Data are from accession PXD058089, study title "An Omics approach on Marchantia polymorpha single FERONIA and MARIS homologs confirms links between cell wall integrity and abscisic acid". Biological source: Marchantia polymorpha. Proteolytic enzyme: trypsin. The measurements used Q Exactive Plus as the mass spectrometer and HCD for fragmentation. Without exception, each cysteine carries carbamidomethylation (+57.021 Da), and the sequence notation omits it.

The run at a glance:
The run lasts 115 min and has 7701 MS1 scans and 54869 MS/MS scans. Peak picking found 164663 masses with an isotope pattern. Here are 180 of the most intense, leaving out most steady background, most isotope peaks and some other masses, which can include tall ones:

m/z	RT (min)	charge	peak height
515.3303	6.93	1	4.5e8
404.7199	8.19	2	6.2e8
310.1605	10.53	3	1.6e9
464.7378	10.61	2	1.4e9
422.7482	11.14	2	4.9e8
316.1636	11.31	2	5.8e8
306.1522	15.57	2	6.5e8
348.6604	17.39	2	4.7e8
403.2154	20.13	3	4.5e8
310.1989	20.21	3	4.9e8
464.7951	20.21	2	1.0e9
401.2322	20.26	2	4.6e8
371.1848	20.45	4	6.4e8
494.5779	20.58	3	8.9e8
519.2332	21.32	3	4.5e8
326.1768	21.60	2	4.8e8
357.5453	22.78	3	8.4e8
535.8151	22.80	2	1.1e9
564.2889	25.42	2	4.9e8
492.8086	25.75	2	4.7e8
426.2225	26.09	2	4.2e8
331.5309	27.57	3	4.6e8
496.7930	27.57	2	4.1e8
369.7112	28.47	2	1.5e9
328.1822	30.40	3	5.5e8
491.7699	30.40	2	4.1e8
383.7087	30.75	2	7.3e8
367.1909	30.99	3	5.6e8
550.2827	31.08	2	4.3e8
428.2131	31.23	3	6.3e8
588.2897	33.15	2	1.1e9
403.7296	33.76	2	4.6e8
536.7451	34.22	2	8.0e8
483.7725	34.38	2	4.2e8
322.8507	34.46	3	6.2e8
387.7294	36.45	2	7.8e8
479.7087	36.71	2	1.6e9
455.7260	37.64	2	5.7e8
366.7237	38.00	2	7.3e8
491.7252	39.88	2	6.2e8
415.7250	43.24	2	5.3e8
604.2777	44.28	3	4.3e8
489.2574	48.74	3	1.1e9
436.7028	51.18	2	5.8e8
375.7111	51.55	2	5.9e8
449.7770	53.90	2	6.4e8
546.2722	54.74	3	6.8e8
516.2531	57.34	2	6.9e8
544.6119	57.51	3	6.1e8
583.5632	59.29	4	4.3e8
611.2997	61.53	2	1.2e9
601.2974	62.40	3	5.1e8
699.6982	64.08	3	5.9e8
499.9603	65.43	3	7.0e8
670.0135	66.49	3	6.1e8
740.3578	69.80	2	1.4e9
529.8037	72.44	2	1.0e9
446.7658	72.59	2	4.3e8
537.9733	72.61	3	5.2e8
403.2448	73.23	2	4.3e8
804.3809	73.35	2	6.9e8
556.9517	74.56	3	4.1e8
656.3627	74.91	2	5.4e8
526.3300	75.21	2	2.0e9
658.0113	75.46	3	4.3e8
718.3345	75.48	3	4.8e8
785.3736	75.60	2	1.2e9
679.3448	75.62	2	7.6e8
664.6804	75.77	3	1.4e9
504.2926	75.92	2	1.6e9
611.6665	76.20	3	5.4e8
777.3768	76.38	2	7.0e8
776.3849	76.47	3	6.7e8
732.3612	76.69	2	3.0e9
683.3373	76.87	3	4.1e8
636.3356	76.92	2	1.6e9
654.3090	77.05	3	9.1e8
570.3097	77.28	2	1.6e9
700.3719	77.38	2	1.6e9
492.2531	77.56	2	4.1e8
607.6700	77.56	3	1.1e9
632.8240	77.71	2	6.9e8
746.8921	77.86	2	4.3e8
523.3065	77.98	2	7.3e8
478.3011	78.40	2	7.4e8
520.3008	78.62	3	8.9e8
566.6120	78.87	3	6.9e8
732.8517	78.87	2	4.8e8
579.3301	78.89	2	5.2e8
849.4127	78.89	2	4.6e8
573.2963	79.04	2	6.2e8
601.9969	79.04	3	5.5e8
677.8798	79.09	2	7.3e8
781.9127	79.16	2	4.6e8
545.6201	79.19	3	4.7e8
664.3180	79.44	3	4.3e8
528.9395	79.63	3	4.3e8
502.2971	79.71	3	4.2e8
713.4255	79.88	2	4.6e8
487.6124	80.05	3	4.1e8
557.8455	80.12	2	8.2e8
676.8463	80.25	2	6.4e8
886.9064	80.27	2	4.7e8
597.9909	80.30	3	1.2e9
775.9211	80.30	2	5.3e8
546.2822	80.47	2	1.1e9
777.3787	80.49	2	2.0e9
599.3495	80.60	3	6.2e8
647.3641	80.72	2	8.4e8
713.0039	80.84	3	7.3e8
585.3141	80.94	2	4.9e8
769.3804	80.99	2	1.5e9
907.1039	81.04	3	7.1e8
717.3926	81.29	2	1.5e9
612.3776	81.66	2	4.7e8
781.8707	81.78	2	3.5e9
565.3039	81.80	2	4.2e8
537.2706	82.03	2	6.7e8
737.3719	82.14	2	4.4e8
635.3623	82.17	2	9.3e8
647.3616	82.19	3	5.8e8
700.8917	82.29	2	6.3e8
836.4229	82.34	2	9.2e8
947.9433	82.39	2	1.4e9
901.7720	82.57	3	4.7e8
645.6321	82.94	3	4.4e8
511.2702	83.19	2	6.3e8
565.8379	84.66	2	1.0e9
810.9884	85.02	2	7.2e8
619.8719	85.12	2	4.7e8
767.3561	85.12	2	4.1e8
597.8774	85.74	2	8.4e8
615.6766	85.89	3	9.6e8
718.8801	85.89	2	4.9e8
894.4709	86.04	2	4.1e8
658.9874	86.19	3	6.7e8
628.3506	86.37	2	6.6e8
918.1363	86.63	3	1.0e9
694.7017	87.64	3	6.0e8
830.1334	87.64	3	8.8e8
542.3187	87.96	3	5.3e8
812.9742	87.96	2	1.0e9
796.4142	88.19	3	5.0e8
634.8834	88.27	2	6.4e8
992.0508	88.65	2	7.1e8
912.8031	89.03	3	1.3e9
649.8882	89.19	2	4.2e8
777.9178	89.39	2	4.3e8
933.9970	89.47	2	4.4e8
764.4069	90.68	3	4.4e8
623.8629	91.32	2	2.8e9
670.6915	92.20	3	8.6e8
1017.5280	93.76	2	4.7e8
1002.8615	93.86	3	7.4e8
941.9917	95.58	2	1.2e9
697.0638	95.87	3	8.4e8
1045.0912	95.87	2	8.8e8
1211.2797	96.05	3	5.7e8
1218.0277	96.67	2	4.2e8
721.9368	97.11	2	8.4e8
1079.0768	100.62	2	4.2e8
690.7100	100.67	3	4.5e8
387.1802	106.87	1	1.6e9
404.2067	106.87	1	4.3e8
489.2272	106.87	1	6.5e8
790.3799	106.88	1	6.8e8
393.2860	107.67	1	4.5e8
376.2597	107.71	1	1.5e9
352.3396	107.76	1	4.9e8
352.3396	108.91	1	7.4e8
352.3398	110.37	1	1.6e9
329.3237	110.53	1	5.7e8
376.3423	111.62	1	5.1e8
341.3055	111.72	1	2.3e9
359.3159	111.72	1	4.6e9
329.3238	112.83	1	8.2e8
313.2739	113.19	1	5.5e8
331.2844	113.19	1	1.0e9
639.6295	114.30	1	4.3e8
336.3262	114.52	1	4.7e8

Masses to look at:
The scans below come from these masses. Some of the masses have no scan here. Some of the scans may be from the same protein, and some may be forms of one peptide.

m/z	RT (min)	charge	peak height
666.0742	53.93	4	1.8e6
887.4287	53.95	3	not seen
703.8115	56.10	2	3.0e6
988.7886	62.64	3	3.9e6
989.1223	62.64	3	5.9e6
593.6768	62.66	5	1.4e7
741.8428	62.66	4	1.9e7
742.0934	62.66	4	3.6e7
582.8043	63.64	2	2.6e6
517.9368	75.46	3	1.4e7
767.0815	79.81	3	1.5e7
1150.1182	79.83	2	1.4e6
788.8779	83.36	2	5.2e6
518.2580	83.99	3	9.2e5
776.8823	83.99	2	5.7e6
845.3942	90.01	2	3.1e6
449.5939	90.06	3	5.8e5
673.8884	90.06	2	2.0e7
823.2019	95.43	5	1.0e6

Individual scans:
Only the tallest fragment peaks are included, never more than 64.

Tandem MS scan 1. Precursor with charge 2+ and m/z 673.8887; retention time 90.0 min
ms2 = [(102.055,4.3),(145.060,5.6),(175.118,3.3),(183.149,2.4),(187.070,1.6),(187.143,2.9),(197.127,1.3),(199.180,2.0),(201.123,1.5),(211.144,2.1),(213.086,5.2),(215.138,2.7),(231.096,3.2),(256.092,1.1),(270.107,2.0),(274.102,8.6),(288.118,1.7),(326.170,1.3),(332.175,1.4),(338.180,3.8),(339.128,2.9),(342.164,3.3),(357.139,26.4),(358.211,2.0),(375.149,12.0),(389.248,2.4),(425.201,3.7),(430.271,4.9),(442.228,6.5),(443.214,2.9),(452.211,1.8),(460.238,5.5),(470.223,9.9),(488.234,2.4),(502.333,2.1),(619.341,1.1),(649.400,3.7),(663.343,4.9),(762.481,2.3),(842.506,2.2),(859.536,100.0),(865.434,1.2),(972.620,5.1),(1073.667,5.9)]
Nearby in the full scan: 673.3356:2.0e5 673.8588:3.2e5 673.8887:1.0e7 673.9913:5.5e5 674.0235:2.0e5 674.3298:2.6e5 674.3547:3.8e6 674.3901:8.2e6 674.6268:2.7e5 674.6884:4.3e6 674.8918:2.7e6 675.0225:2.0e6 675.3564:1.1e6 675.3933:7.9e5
Best hit: SGETIPLFITLR, very strong, 99%
Protein: Subtilisin-like protease SBT2.5 (AXG93_4542s1220, A0A176W233)
Peaks accounted for:
102.055	imm. E
145.060	b2
175.118	y1
183.149	internal-IP-28
187.070	internal-GE
187.143	internal-TI-28
197.127	internal-TI-18
211.144	internal-IP
213.086	internal-ET-18
215.138	internal-TI
231.096	internal-ET
256.092	b3-18
270.107	internal-GET-18
274.102	b3
288.118	internal-GET
357.139	b4-18
358.211	internal-PLF
375.149	b4
389.248	y3
430.271	y7^2
460.238	a5
470.223	b5-18
488.234	b5
502.333	y4
649.400	y5
762.481	y6
842.506	y7-17
859.536	y7
972.620	y8
1073.667	y9

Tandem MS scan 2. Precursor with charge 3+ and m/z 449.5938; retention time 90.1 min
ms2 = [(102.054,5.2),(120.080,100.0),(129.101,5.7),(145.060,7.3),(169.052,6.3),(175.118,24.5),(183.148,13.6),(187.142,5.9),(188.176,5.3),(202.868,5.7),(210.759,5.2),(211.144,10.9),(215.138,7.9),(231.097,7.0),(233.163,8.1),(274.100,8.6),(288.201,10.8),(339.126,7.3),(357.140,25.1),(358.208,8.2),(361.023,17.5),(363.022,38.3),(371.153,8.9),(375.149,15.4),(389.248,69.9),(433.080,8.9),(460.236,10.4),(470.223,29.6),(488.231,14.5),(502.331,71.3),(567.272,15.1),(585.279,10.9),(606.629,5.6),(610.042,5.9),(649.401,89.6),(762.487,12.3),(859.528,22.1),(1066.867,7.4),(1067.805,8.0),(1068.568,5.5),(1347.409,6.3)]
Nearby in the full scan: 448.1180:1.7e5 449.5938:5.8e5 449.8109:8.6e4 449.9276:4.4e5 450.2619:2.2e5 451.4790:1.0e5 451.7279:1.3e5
The same neutral mass as scan 1, in a different charge state and at about the same time. The peaks in common include scan 1's b4, b5, y1, y3, y4, y5, y6 and y7.
Best hit: SGETIPLFITLR, very strong, 99%
Protein: Subtilisin-like protease SBT2.5 (AXG93_4542s1220, A0A176W233)
Peaks accounted for:
102.054	imm. E
120.080	imm. F
145.060	b2
175.118	y1
183.148	internal-IP-28
187.142	internal-TI-28
211.144	internal-IP
215.138	internal-TI
231.097	internal-ET
274.100	b3
288.201	y2
357.140	b4-18
358.208	internal-PLF
375.149	b4
389.248	y3
460.236	a5
470.223	b5-18
488.231	b5
502.331	y4
567.272	b6-18
585.279	b6
649.401	y5
762.487	y6
859.528	y7

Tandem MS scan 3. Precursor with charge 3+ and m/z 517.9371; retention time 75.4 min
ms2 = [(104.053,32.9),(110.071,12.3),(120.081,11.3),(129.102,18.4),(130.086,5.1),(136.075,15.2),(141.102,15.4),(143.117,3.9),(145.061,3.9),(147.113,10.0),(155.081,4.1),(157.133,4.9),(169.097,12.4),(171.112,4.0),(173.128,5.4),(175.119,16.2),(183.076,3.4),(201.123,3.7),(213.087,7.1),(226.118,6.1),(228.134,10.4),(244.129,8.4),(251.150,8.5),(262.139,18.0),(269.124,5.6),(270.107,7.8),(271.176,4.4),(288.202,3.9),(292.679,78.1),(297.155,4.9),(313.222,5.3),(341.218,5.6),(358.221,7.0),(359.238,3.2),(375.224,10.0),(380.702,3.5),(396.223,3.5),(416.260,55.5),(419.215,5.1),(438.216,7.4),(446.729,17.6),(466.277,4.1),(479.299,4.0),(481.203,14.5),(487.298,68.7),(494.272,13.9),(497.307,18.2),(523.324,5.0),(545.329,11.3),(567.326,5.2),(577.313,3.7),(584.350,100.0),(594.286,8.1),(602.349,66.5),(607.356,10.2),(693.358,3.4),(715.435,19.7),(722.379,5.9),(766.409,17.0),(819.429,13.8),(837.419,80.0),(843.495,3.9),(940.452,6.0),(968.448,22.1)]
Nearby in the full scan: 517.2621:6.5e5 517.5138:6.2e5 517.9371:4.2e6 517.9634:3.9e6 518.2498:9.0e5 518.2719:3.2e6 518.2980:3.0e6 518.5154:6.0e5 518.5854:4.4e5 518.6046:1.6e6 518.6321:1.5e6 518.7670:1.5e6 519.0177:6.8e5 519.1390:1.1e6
Best hit: SGVLHLDDMPAGALR, very strong, 99%
Protein: BTB domain-containing protein (AXG93_4542s1420, A0A176W250)
Peaks accounted for:
104.053	imm. M
110.071	imm. H
141.102	internal-PA-28
145.061	b2
169.097	internal-PA
175.119	y1
226.118	b3-18
244.129	b3
251.150	internal-LH
271.176	y2-17
288.202	y2
292.679	y6^2
297.155	internal-PAGA
359.238	y3
416.260	y4
466.277	a5
481.203	internal-HLDD
487.298	y5
494.272	b5
567.326	y6-17
584.350	y6
607.356	b6
722.379	b7
940.452	a9
968.448	b9

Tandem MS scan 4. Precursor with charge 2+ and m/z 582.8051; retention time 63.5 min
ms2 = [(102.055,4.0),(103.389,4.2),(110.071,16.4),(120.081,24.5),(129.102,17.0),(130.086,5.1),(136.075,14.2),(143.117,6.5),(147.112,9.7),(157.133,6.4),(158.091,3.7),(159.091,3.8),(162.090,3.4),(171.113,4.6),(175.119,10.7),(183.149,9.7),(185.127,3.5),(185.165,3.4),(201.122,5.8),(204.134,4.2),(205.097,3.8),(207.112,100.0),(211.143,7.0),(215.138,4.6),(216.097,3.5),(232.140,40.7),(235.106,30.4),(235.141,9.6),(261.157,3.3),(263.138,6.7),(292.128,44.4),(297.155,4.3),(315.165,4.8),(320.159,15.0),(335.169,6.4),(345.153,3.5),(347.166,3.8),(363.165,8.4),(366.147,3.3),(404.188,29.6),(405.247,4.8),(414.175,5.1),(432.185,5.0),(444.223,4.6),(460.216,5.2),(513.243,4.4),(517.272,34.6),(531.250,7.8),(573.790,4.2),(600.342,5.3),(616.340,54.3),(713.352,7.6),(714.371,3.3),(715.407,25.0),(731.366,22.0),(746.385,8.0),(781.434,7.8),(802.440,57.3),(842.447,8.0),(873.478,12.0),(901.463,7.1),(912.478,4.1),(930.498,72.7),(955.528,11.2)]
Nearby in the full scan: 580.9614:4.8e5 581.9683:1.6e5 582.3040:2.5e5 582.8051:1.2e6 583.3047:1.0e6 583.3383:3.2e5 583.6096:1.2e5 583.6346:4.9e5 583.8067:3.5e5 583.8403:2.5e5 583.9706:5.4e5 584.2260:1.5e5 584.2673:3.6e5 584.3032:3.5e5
Best hit: SFGASVVIGDGR, very strong, 99%
Protein: Subtilisin-like protease SBT2.5 (AXG93_4542s1220, A0A176W233)
Peaks accounted for:
120.081	imm. F
143.117	internal-IG-28
158.091	y1-17
171.113	internal-IG
175.119	y1
205.097	internal-FG
207.112	a2
216.097	internal-GAS
232.140	y2
235.106	b2
292.128	b3
315.165	internal-GASV
335.169	a4
345.153	b4-18
347.166	y3
363.165	b4
404.188	y4
432.185	b5-18
517.272	y5
531.250	b6-18
616.340	y6
715.407	y7
802.440	y8
873.478	y9
930.498	y10

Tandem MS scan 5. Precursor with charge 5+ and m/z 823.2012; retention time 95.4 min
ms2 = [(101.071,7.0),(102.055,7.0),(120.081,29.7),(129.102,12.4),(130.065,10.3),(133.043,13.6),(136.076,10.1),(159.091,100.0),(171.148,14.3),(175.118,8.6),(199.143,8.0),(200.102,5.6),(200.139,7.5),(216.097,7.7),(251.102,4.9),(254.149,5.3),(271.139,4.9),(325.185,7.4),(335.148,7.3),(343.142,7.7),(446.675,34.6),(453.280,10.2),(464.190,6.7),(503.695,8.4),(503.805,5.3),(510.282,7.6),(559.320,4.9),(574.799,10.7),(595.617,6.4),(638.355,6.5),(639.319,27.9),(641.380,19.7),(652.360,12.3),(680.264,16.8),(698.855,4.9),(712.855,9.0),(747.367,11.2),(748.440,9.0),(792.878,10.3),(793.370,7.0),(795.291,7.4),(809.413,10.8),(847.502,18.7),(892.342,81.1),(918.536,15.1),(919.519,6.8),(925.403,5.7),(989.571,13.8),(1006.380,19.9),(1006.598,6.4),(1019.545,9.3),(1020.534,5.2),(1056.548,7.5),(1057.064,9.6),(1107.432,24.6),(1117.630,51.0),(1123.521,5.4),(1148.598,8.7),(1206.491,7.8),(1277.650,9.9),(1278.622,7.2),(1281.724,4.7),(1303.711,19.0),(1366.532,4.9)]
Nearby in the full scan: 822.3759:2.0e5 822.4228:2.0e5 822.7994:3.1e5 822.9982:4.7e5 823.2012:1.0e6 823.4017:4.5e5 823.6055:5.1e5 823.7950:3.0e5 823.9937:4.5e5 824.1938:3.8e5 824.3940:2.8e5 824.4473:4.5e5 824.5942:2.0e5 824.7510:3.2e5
Best hit: none found

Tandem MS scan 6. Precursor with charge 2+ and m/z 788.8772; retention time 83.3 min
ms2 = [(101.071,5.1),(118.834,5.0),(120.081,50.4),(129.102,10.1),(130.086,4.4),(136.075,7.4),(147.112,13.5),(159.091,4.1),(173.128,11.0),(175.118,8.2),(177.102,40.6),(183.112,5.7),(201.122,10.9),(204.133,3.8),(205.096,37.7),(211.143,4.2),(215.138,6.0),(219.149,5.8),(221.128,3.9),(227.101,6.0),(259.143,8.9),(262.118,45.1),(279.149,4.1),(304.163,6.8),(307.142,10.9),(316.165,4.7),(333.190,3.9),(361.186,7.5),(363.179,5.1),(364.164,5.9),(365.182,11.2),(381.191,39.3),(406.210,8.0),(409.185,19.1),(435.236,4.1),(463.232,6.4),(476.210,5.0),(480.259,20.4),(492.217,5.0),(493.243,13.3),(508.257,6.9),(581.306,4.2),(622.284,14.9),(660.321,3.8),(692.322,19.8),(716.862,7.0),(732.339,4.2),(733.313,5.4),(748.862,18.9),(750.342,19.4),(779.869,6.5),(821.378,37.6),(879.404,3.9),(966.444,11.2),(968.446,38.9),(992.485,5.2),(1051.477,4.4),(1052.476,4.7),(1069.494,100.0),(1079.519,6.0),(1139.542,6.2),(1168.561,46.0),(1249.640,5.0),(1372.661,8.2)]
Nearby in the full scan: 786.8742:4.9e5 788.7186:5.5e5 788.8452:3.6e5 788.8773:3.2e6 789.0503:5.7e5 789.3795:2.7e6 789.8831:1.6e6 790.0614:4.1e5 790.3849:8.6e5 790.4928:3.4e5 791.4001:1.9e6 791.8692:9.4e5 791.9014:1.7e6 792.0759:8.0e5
Best hit: GFGFVTFAQEQSMK, very strong, 99%
Protein: RRM domain-containing protein (AXG93_2227s1080, A0A176W0Y2)
Peaks accounted for:
101.071	imm. Q
120.081	imm. F
129.102	y1-18
130.086	y1-17
147.112	y1
173.128	internal-VT-28
177.102	a2
183.112	internal-VT-18
201.122	internal-VT
205.096	b2
262.118	b3
304.163	internal-GFV
365.182	y3
381.191	a4
409.185	b4
476.210	internal-FAQE
480.259	a5
493.243	y4
508.257	b5
622.284	y5
733.313	y6-17
750.342	y6
779.869	parent-18^2
821.378	y7
968.446	y8
1051.477	y9-18
1052.476	y9-17
1069.494	y9
1168.561	y10
1372.661	y12

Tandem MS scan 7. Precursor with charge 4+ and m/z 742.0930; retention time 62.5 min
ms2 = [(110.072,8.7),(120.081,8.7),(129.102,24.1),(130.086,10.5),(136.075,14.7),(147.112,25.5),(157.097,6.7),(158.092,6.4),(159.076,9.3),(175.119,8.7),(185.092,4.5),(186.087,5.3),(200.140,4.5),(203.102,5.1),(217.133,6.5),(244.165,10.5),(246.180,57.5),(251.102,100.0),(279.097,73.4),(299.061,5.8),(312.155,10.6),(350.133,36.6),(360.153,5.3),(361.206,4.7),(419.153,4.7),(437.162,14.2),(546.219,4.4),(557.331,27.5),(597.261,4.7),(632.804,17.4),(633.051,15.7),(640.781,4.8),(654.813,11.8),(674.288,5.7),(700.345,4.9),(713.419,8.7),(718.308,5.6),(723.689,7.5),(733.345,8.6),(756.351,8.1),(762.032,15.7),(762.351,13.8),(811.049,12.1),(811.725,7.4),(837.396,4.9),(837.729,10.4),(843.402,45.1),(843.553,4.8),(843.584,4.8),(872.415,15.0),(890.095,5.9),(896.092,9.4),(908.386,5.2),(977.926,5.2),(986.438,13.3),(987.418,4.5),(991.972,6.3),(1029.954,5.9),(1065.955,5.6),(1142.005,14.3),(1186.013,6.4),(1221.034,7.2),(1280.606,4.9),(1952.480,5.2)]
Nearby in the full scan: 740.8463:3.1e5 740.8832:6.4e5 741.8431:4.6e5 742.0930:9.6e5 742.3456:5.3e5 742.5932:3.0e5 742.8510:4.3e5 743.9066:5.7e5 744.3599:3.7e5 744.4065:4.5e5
Best hit: DYASPFDADGHGSHTAATAAGNHGVPVDVK with an M+1 precursor, strong, 85%
Protein: Subtilisin-like protease SBT2.5 (AXG93_4542s1220, A0A176W233)
Peaks accounted for:
110.072	imm. H
120.081	imm. F
129.102	y1-18
130.086	y1-17
136.075	imm. Y
147.112	y1
157.097	internal-GV
159.076	internal-AS
185.092	internal-SP
246.180	y2
251.102	a2
279.097	b2
312.155	internal-PVD
350.133	b3
360.153	internal-PFD
361.206	y3
419.153	b4-18
437.162	b4
546.219	internal-PFDAD
557.331	y5
713.419	y7
723.689	y23^3
762.032	y24^3
811.049	y25^3
843.402	y26^3
872.415	y27^3
896.092	y28^3

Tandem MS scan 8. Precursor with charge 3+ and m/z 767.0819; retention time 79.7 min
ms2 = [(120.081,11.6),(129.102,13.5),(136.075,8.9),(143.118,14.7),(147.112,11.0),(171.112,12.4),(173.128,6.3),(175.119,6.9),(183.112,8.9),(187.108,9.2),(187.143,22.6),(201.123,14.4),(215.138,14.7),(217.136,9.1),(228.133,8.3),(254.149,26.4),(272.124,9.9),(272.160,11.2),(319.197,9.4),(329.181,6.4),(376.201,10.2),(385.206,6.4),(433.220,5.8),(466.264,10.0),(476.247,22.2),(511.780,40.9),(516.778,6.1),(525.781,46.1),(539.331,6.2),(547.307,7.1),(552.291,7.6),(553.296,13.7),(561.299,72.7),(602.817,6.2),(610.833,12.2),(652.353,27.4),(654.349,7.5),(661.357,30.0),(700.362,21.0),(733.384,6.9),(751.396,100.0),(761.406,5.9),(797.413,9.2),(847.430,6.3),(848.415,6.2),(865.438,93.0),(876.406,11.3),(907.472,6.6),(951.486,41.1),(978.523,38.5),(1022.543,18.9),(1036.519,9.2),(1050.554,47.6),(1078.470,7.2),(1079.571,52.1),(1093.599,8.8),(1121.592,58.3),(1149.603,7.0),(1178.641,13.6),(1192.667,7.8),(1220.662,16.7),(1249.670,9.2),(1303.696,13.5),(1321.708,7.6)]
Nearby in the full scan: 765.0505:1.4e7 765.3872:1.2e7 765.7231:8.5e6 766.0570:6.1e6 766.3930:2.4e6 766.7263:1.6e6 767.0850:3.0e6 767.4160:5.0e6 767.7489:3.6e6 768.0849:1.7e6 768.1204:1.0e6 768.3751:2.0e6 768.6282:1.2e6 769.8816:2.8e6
Best hit: VSIDREPPGVAVTINPTSFTAK, very strong, 99%
Protein: Subtilisin-like protease SBT2.5 (AXG93_4542s1220, A0A176W233)
Peaks accounted for:
120.081	imm. F
129.102	y1-18
143.118	internal-VA-28
147.112	y1
171.112	internal-VA
187.108	b2
187.143	internal-TI-28
201.123	y2-17
215.138	internal-TI
228.133	internal-IN
254.149	internal-PGV
272.160	internal-AVT
319.197	y3
329.181	internal-TIN
376.201	y7^2
433.220	y8^2
466.264	y4
476.247	b9^2
516.778	b10-18^2
525.781	b10^2
552.291	b11-18^2
553.296	y5
561.299	b11^2
610.833	b12^2
652.353	b13-18^2
654.349	y6
661.357	b13^2
700.362	b6
733.384	y7-18
751.396	y7
761.406	parent-17^3
797.413	b7
847.430	y8-18
848.415	y8-17
865.438	y8
951.486	b9
978.523	y9
1050.554	b10
1079.571	y10
1093.599	a11
1121.592	b11
1178.641	y11
1192.667	a12
1220.662	b12
1249.670	y12
1303.696	b13-18
1321.708	b13

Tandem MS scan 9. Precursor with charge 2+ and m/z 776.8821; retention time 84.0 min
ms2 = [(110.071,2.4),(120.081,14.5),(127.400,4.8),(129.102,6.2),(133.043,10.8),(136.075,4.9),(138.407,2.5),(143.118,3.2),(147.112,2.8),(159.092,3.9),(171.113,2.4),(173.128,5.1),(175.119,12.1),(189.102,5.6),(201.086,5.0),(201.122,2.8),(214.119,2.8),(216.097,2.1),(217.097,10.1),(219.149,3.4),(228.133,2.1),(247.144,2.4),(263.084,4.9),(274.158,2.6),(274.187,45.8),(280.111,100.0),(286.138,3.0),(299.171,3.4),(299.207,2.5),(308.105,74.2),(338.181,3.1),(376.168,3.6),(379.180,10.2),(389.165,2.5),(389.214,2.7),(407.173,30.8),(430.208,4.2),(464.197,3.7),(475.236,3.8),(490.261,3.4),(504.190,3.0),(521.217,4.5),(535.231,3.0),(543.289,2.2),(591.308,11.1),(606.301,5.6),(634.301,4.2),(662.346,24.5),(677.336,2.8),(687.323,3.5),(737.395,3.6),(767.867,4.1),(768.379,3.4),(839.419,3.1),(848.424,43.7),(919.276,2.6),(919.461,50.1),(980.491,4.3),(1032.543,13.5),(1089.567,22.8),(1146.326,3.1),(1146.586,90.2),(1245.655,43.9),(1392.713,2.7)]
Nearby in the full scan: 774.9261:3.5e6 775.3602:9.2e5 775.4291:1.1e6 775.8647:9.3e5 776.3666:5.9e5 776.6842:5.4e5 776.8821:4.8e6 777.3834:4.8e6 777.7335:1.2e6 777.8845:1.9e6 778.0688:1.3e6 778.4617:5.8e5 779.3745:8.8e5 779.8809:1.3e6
Best hit: CFVGGLAWATTDVR, very strong, 99%
Protein: RRM domain-containing protein (AXG93_2227s1080, A0A176W0Y2)
Peaks accounted for:
120.081	imm. F
133.043	a1
143.118	internal-GL-28
159.092	imm. W
171.113	internal-GL
175.119	y1
214.119	internal-VGG
219.149	internal-FV-28
228.133	internal-GGL
247.144	internal-FV
274.187	y2
280.111	a2
299.171	internal-GGLA
308.105	b2
379.180	a3
389.165	b3-18
389.214	y3
407.173	b3
430.208	internal-AWAT
464.197	b4
490.261	y4
521.217	b5
591.308	y5
606.301	a6
634.301	b6
662.346	y6
687.323	b7-18
848.424	y7
919.461	y8
1032.543	y9
1089.567	y10
1146.586	y11
1245.655	y12
1392.713	y13

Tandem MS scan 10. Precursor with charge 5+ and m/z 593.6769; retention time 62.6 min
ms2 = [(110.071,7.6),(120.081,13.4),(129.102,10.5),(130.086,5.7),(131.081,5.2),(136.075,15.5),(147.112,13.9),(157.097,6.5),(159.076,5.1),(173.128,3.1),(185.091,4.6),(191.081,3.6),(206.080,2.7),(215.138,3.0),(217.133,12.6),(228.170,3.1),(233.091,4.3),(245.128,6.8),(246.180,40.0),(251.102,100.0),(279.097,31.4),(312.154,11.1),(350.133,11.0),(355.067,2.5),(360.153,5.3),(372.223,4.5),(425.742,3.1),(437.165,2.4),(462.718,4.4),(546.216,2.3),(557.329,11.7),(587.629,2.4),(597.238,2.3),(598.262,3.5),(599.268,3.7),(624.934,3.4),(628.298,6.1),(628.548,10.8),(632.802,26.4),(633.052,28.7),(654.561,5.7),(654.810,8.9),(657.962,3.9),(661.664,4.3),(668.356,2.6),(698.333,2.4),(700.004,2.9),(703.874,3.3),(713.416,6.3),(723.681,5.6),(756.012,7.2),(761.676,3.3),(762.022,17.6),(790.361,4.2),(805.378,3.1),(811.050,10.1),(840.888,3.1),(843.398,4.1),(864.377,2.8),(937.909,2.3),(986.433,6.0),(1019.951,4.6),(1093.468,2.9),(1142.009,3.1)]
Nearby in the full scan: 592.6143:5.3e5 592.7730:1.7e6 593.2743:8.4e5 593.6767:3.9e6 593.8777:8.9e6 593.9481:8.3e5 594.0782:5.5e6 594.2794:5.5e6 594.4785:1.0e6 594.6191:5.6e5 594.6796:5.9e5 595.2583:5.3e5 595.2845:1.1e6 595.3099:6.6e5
Best hit: DYASPFDADGHGSHTAATAAGNHGVPVDVK, very strong, 99%
Protein: Subtilisin-like protease SBT2.5 (AXG93_4542s1220, A0A176W233)
Peaks accounted for:
110.071	imm. H
120.081	imm. F
129.102	y1-18
130.086	y1-17
131.081	internal-AS-28
136.075	imm. Y
147.112	y1
157.097	internal-GV
159.076	internal-AS
185.091	internal-SP
217.133	internal-PF-28
228.170	y2-18
245.128	internal-PF
246.180	y2
251.102	a2
279.097	b2
312.154	internal-PVD
350.133	b3
360.153	internal-PFD
425.742	y8^2
437.165	b4
546.216	internal-PFDAD
557.329	y5
624.934	b19^3
661.664	y21^3
668.356	y14^2
700.004	y22^3
703.874	y15^2
713.416	y7
723.681	y23^3
762.022	y24^3
811.050	y25^3
843.398	y26^3

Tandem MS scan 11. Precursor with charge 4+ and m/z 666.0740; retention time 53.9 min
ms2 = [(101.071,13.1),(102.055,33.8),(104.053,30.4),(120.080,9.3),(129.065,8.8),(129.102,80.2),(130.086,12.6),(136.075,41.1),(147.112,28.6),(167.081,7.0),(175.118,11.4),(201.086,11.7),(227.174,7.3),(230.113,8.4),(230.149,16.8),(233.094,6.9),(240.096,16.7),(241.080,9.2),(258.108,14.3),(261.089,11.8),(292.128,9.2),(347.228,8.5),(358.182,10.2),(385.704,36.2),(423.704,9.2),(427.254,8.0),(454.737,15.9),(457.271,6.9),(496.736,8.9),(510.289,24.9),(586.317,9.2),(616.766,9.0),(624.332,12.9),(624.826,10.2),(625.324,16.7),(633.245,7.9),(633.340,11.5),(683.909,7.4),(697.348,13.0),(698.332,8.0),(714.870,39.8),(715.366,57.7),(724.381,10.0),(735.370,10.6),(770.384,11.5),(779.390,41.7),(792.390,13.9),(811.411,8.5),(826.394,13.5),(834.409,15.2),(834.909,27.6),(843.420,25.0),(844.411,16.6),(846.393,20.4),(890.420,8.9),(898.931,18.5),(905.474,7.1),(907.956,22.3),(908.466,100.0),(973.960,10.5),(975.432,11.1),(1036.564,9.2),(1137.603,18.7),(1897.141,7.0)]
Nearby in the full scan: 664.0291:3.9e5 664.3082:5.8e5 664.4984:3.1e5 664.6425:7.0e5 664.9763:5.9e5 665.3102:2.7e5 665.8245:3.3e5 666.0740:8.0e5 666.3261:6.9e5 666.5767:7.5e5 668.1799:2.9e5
Best hit: KKEAEEMEQEYQTKPSVDYSLK with an M+1 precursor, very strong, 99%
Protein: NECAP PHear domain-containing protein (AXG93_3911s1490, A0A176W346)
Peaks accounted for:
101.071	imm. Q
102.055	imm. E
104.053	imm. M
129.102	b2^2
130.086	y1-17
136.075	imm. Y
147.112	y1
201.086	internal-EA
230.113	internal-QT
230.149	internal-TK
233.094	internal-EM-28
240.096	internal-EQ-18
258.108	internal-EQ
261.089	internal-EM
292.128	internal-YQ
347.228	y3
358.182	b6^2
423.704	b7^2
454.737	y8^2
457.271	b4
510.289	y4
586.317	b5
616.766	b10^2
624.332	y11-18^2
624.826	y11-17^2
625.324	y5
633.340	y11^2
697.348	b6-18
698.332	b6-17
714.870	y12^2
715.366	b6
724.381	y6
770.384	y13-18^2
779.390	y13^2
811.411	y7
834.409	y14-18^2
834.909	y14-17^2
843.420	y14^2
846.393	b7
898.931	y15-18^2
907.956	y15^2
908.466	y8
975.432	b8
1036.564	y9
1137.603	y10

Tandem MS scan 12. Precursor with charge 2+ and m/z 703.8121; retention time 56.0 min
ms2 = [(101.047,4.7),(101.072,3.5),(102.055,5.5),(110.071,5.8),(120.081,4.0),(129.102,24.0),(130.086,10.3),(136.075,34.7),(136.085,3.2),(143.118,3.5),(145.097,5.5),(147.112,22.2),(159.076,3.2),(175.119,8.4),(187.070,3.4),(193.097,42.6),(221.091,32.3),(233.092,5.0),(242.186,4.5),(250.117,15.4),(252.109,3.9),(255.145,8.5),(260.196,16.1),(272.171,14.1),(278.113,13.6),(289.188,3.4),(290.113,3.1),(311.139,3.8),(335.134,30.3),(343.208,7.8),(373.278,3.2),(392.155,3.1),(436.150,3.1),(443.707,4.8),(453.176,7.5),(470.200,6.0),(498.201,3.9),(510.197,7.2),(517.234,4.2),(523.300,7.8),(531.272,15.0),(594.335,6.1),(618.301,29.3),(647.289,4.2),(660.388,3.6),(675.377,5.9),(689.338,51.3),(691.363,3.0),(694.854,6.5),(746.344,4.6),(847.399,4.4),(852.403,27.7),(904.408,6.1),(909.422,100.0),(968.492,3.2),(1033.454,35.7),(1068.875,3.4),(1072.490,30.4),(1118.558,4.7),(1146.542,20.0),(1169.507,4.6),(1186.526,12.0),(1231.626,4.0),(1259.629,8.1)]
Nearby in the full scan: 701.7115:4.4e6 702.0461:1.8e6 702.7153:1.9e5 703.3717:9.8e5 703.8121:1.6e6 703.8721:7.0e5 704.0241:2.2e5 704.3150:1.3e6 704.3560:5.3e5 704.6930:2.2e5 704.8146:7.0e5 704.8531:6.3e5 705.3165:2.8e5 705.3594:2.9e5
Best hit: GYNYGYASGMAPR, very strong, 99%
Protein: Subtilisin-like protease SBT2.5 (AXG93_4542s1220, A0A176W233)
Peaks accounted for:
136.075	imm. Y
159.076	internal-AS
175.119	y1
193.097	a2
221.091	b2
250.117	internal-YN-28
255.145	y2-17
272.171	y2
278.113	internal-YN
335.134	b3
343.208	y3
470.200	a4
498.201	b4
531.272	y5
618.301	y6
689.338	y7
852.403	y8
909.422	y9
1072.490	y10
1169.507	y11-17
1186.526	y11

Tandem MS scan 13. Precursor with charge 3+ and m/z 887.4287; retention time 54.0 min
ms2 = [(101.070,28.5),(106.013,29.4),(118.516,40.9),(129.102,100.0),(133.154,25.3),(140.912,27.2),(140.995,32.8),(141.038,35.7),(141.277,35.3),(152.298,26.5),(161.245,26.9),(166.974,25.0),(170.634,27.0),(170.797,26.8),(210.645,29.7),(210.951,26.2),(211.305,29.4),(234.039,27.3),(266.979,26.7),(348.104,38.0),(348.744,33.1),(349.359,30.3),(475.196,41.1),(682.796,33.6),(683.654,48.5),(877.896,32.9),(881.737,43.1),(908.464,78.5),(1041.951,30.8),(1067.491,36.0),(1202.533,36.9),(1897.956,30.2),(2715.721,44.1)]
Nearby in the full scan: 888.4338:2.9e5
Best hit: KKEAEEMEQEYQTKPSVDYSLK, weak, 60%
Protein: NECAP PHear domain-containing protein (AXG93_3911s1490, A0A176W346), if the peptide is right
Peaks accounted for:
101.070	imm. Q
129.102	b2^2
881.737	parent-17^3
908.464	y8
1067.491	b18-17^2
1202.533	y20^2

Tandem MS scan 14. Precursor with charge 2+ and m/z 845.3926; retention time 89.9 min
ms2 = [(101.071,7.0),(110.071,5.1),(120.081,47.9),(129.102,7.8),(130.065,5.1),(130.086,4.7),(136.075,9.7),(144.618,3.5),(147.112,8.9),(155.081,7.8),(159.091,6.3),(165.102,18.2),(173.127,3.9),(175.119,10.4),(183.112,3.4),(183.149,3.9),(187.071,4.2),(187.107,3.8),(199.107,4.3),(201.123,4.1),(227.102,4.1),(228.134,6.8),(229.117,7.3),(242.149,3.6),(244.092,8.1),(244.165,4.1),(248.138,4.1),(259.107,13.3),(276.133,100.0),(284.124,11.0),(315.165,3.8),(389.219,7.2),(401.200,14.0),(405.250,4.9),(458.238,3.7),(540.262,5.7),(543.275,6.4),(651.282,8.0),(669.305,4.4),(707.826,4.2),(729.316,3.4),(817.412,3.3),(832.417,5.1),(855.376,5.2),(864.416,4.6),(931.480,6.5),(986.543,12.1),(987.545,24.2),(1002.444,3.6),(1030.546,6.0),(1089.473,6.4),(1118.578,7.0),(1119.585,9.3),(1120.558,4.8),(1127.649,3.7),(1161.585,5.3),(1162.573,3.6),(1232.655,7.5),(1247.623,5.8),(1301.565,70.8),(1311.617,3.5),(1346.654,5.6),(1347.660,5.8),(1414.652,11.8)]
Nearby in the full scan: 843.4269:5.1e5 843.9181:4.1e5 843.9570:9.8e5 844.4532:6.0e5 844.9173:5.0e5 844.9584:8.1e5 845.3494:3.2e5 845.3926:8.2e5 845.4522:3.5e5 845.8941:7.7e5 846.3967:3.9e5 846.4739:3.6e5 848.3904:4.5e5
Best hit: FQIPDSFWEYTEK, very strong, 99%
Protein: MaoC-like domain-containing protein (Mp_6g12050, A0AAF6BR42)
Peaks accounted for:
101.071	imm. Q
120.081	imm. F
129.102	y1-18
130.086	y1-17
136.075	imm. Y
147.112	y1
159.091	imm. W
242.149	internal-QI
248.138	a2
259.107	b2-17
276.133	b2
389.219	b3
540.262	y4
651.282	y10^2
669.305	y5
707.826	y11^2
855.376	y6
1002.444	y7
1089.473	y8
1301.565	y10
1414.652	y11

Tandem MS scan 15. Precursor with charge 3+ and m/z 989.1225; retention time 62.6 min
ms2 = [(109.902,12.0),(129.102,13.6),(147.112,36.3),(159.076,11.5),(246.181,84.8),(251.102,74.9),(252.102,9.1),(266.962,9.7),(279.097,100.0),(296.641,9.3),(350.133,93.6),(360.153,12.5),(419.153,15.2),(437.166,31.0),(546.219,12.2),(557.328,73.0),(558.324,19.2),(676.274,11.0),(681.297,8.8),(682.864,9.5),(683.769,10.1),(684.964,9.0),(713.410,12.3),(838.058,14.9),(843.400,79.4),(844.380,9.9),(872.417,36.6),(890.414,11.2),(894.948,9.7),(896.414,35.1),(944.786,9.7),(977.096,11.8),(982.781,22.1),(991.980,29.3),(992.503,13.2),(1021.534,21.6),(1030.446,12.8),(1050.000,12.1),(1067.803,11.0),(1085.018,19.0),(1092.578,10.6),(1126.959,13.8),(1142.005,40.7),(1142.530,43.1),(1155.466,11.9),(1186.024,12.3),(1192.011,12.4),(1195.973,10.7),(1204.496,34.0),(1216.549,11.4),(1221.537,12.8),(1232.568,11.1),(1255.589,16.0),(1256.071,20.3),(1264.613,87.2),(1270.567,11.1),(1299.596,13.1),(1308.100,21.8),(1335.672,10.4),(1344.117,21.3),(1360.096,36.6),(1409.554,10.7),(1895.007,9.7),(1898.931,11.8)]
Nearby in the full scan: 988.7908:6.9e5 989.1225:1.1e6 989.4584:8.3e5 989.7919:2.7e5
Best hit: DYASPFDADGHGSHTAATAAGNHGVPVDVK with an M+1 precursor, strong, 90%
Protein: Subtilisin-like protease SBT2.5 (AXG93_4542s1220, A0A176W233)
Peaks accounted for:
129.102	y1-18
147.112	y1
159.076	internal-AS
246.181	y2
251.102	a2
279.097	b2
350.133	b3
360.153	internal-PFD
419.153	b4-18
437.166	b4
546.219	internal-PFDAD
557.328	y5
681.297	b6
713.410	y7
894.948	y19^2
982.781	parent-18^3
991.980	y21^2
1021.534	y10
1085.018	y23^2
1092.578	y11
1142.530	y24^2
1204.496	b25^2
1255.589	y26-18^2
1256.071	y26-17^2
1264.613	y26^2
1299.596	y27-17^2
1308.100	y27^2
1360.096	b28^2

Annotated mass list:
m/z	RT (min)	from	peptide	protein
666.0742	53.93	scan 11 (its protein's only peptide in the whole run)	KKEAEEMEQEYQTKPSVDYSLK with an M+1 precursor	NECAP PHear domain-containing protein (A0A176W346) (rests on one peptide)
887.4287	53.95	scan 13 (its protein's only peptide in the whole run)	KKEAEEMEQEYQTKPSVDYSLK (uncertain)	NECAP PHear domain-containing protein (A0A176W346), if the peptide is right (rests on one peptide)
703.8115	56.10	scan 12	GYNYGYASGMAPR	Subtilisin-like protease SBT2.5 (A0A176W233)
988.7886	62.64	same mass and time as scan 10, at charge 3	DYASPFDADGHGSHTAATAAGNHGVPVDVK	Subtilisin-like protease SBT2.5 (A0A176W233)
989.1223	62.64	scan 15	DYASPFDADGHGSHTAATAAGNHGVPVDVK with an M+1 precursor	Subtilisin-like protease SBT2.5 (A0A176W233)
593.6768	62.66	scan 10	DYASPFDADGHGSHTAATAAGNHGVPVDVK	Subtilisin-like protease SBT2.5 (A0A176W233)
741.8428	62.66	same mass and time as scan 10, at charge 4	DYASPFDADGHGSHTAATAAGNHGVPVDVK	Subtilisin-like protease SBT2.5 (A0A176W233)
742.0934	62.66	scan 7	DYASPFDADGHGSHTAATAAGNHGVPVDVK with an M+1 precursor	Subtilisin-like protease SBT2.5 (A0A176W233)
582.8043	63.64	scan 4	SFGASVVIGDGR	Subtilisin-like protease SBT2.5 (A0A176W233)
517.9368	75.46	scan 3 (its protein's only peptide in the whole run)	SGVLHLDDMPAGALR	BTB domain-containing protein (A0A176W250) (rests on one peptide)
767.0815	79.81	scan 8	VSIDREPPGVAVTINPTSFTAK	Subtilisin-like protease SBT2.5 (A0A176W233)
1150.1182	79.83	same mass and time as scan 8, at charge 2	VSIDREPPGVAVTINPTSFTAK	Subtilisin-like protease SBT2.5 (A0A176W233)
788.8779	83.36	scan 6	GFGFVTFAQEQSMK	RRM domain-containing protein (A0A176W0Y2)
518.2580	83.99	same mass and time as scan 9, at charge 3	CFVGGLAWATTDVR	RRM domain-containing protein (A0A176W0Y2)
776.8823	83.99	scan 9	CFVGGLAWATTDVR	RRM domain-containing protein (A0A176W0Y2)
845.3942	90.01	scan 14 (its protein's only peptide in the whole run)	FQIPDSFWEYTEK	MaoC-like domain-containing protein (A0AAF6BR42) (rests on one peptide)
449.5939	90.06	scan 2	SGETIPLFITLR	Subtilisin-like protease SBT2.5 (A0A176W233)
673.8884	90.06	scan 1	SGETIPLFITLR	Subtilisin-like protease SBT2.5 (A0A176W233)
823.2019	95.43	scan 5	unknown	-

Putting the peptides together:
- Scans 1, 2, 4, 7, 8, 10, 12 and 15: 5 peptides of Subtilisin-like protease SBT2.5 (AXG93_4542s1220, A0A176W233). These scans cover residues 247-289, 537-548 and 771-804 of its 841 residues.
- Scans 6 and 9: 2 peptides of RRM domain-containing protein (AXG93_2227s1080, A0A176W0Y2). These scans cover residues 83-96 and 123-136 of its 226 residues.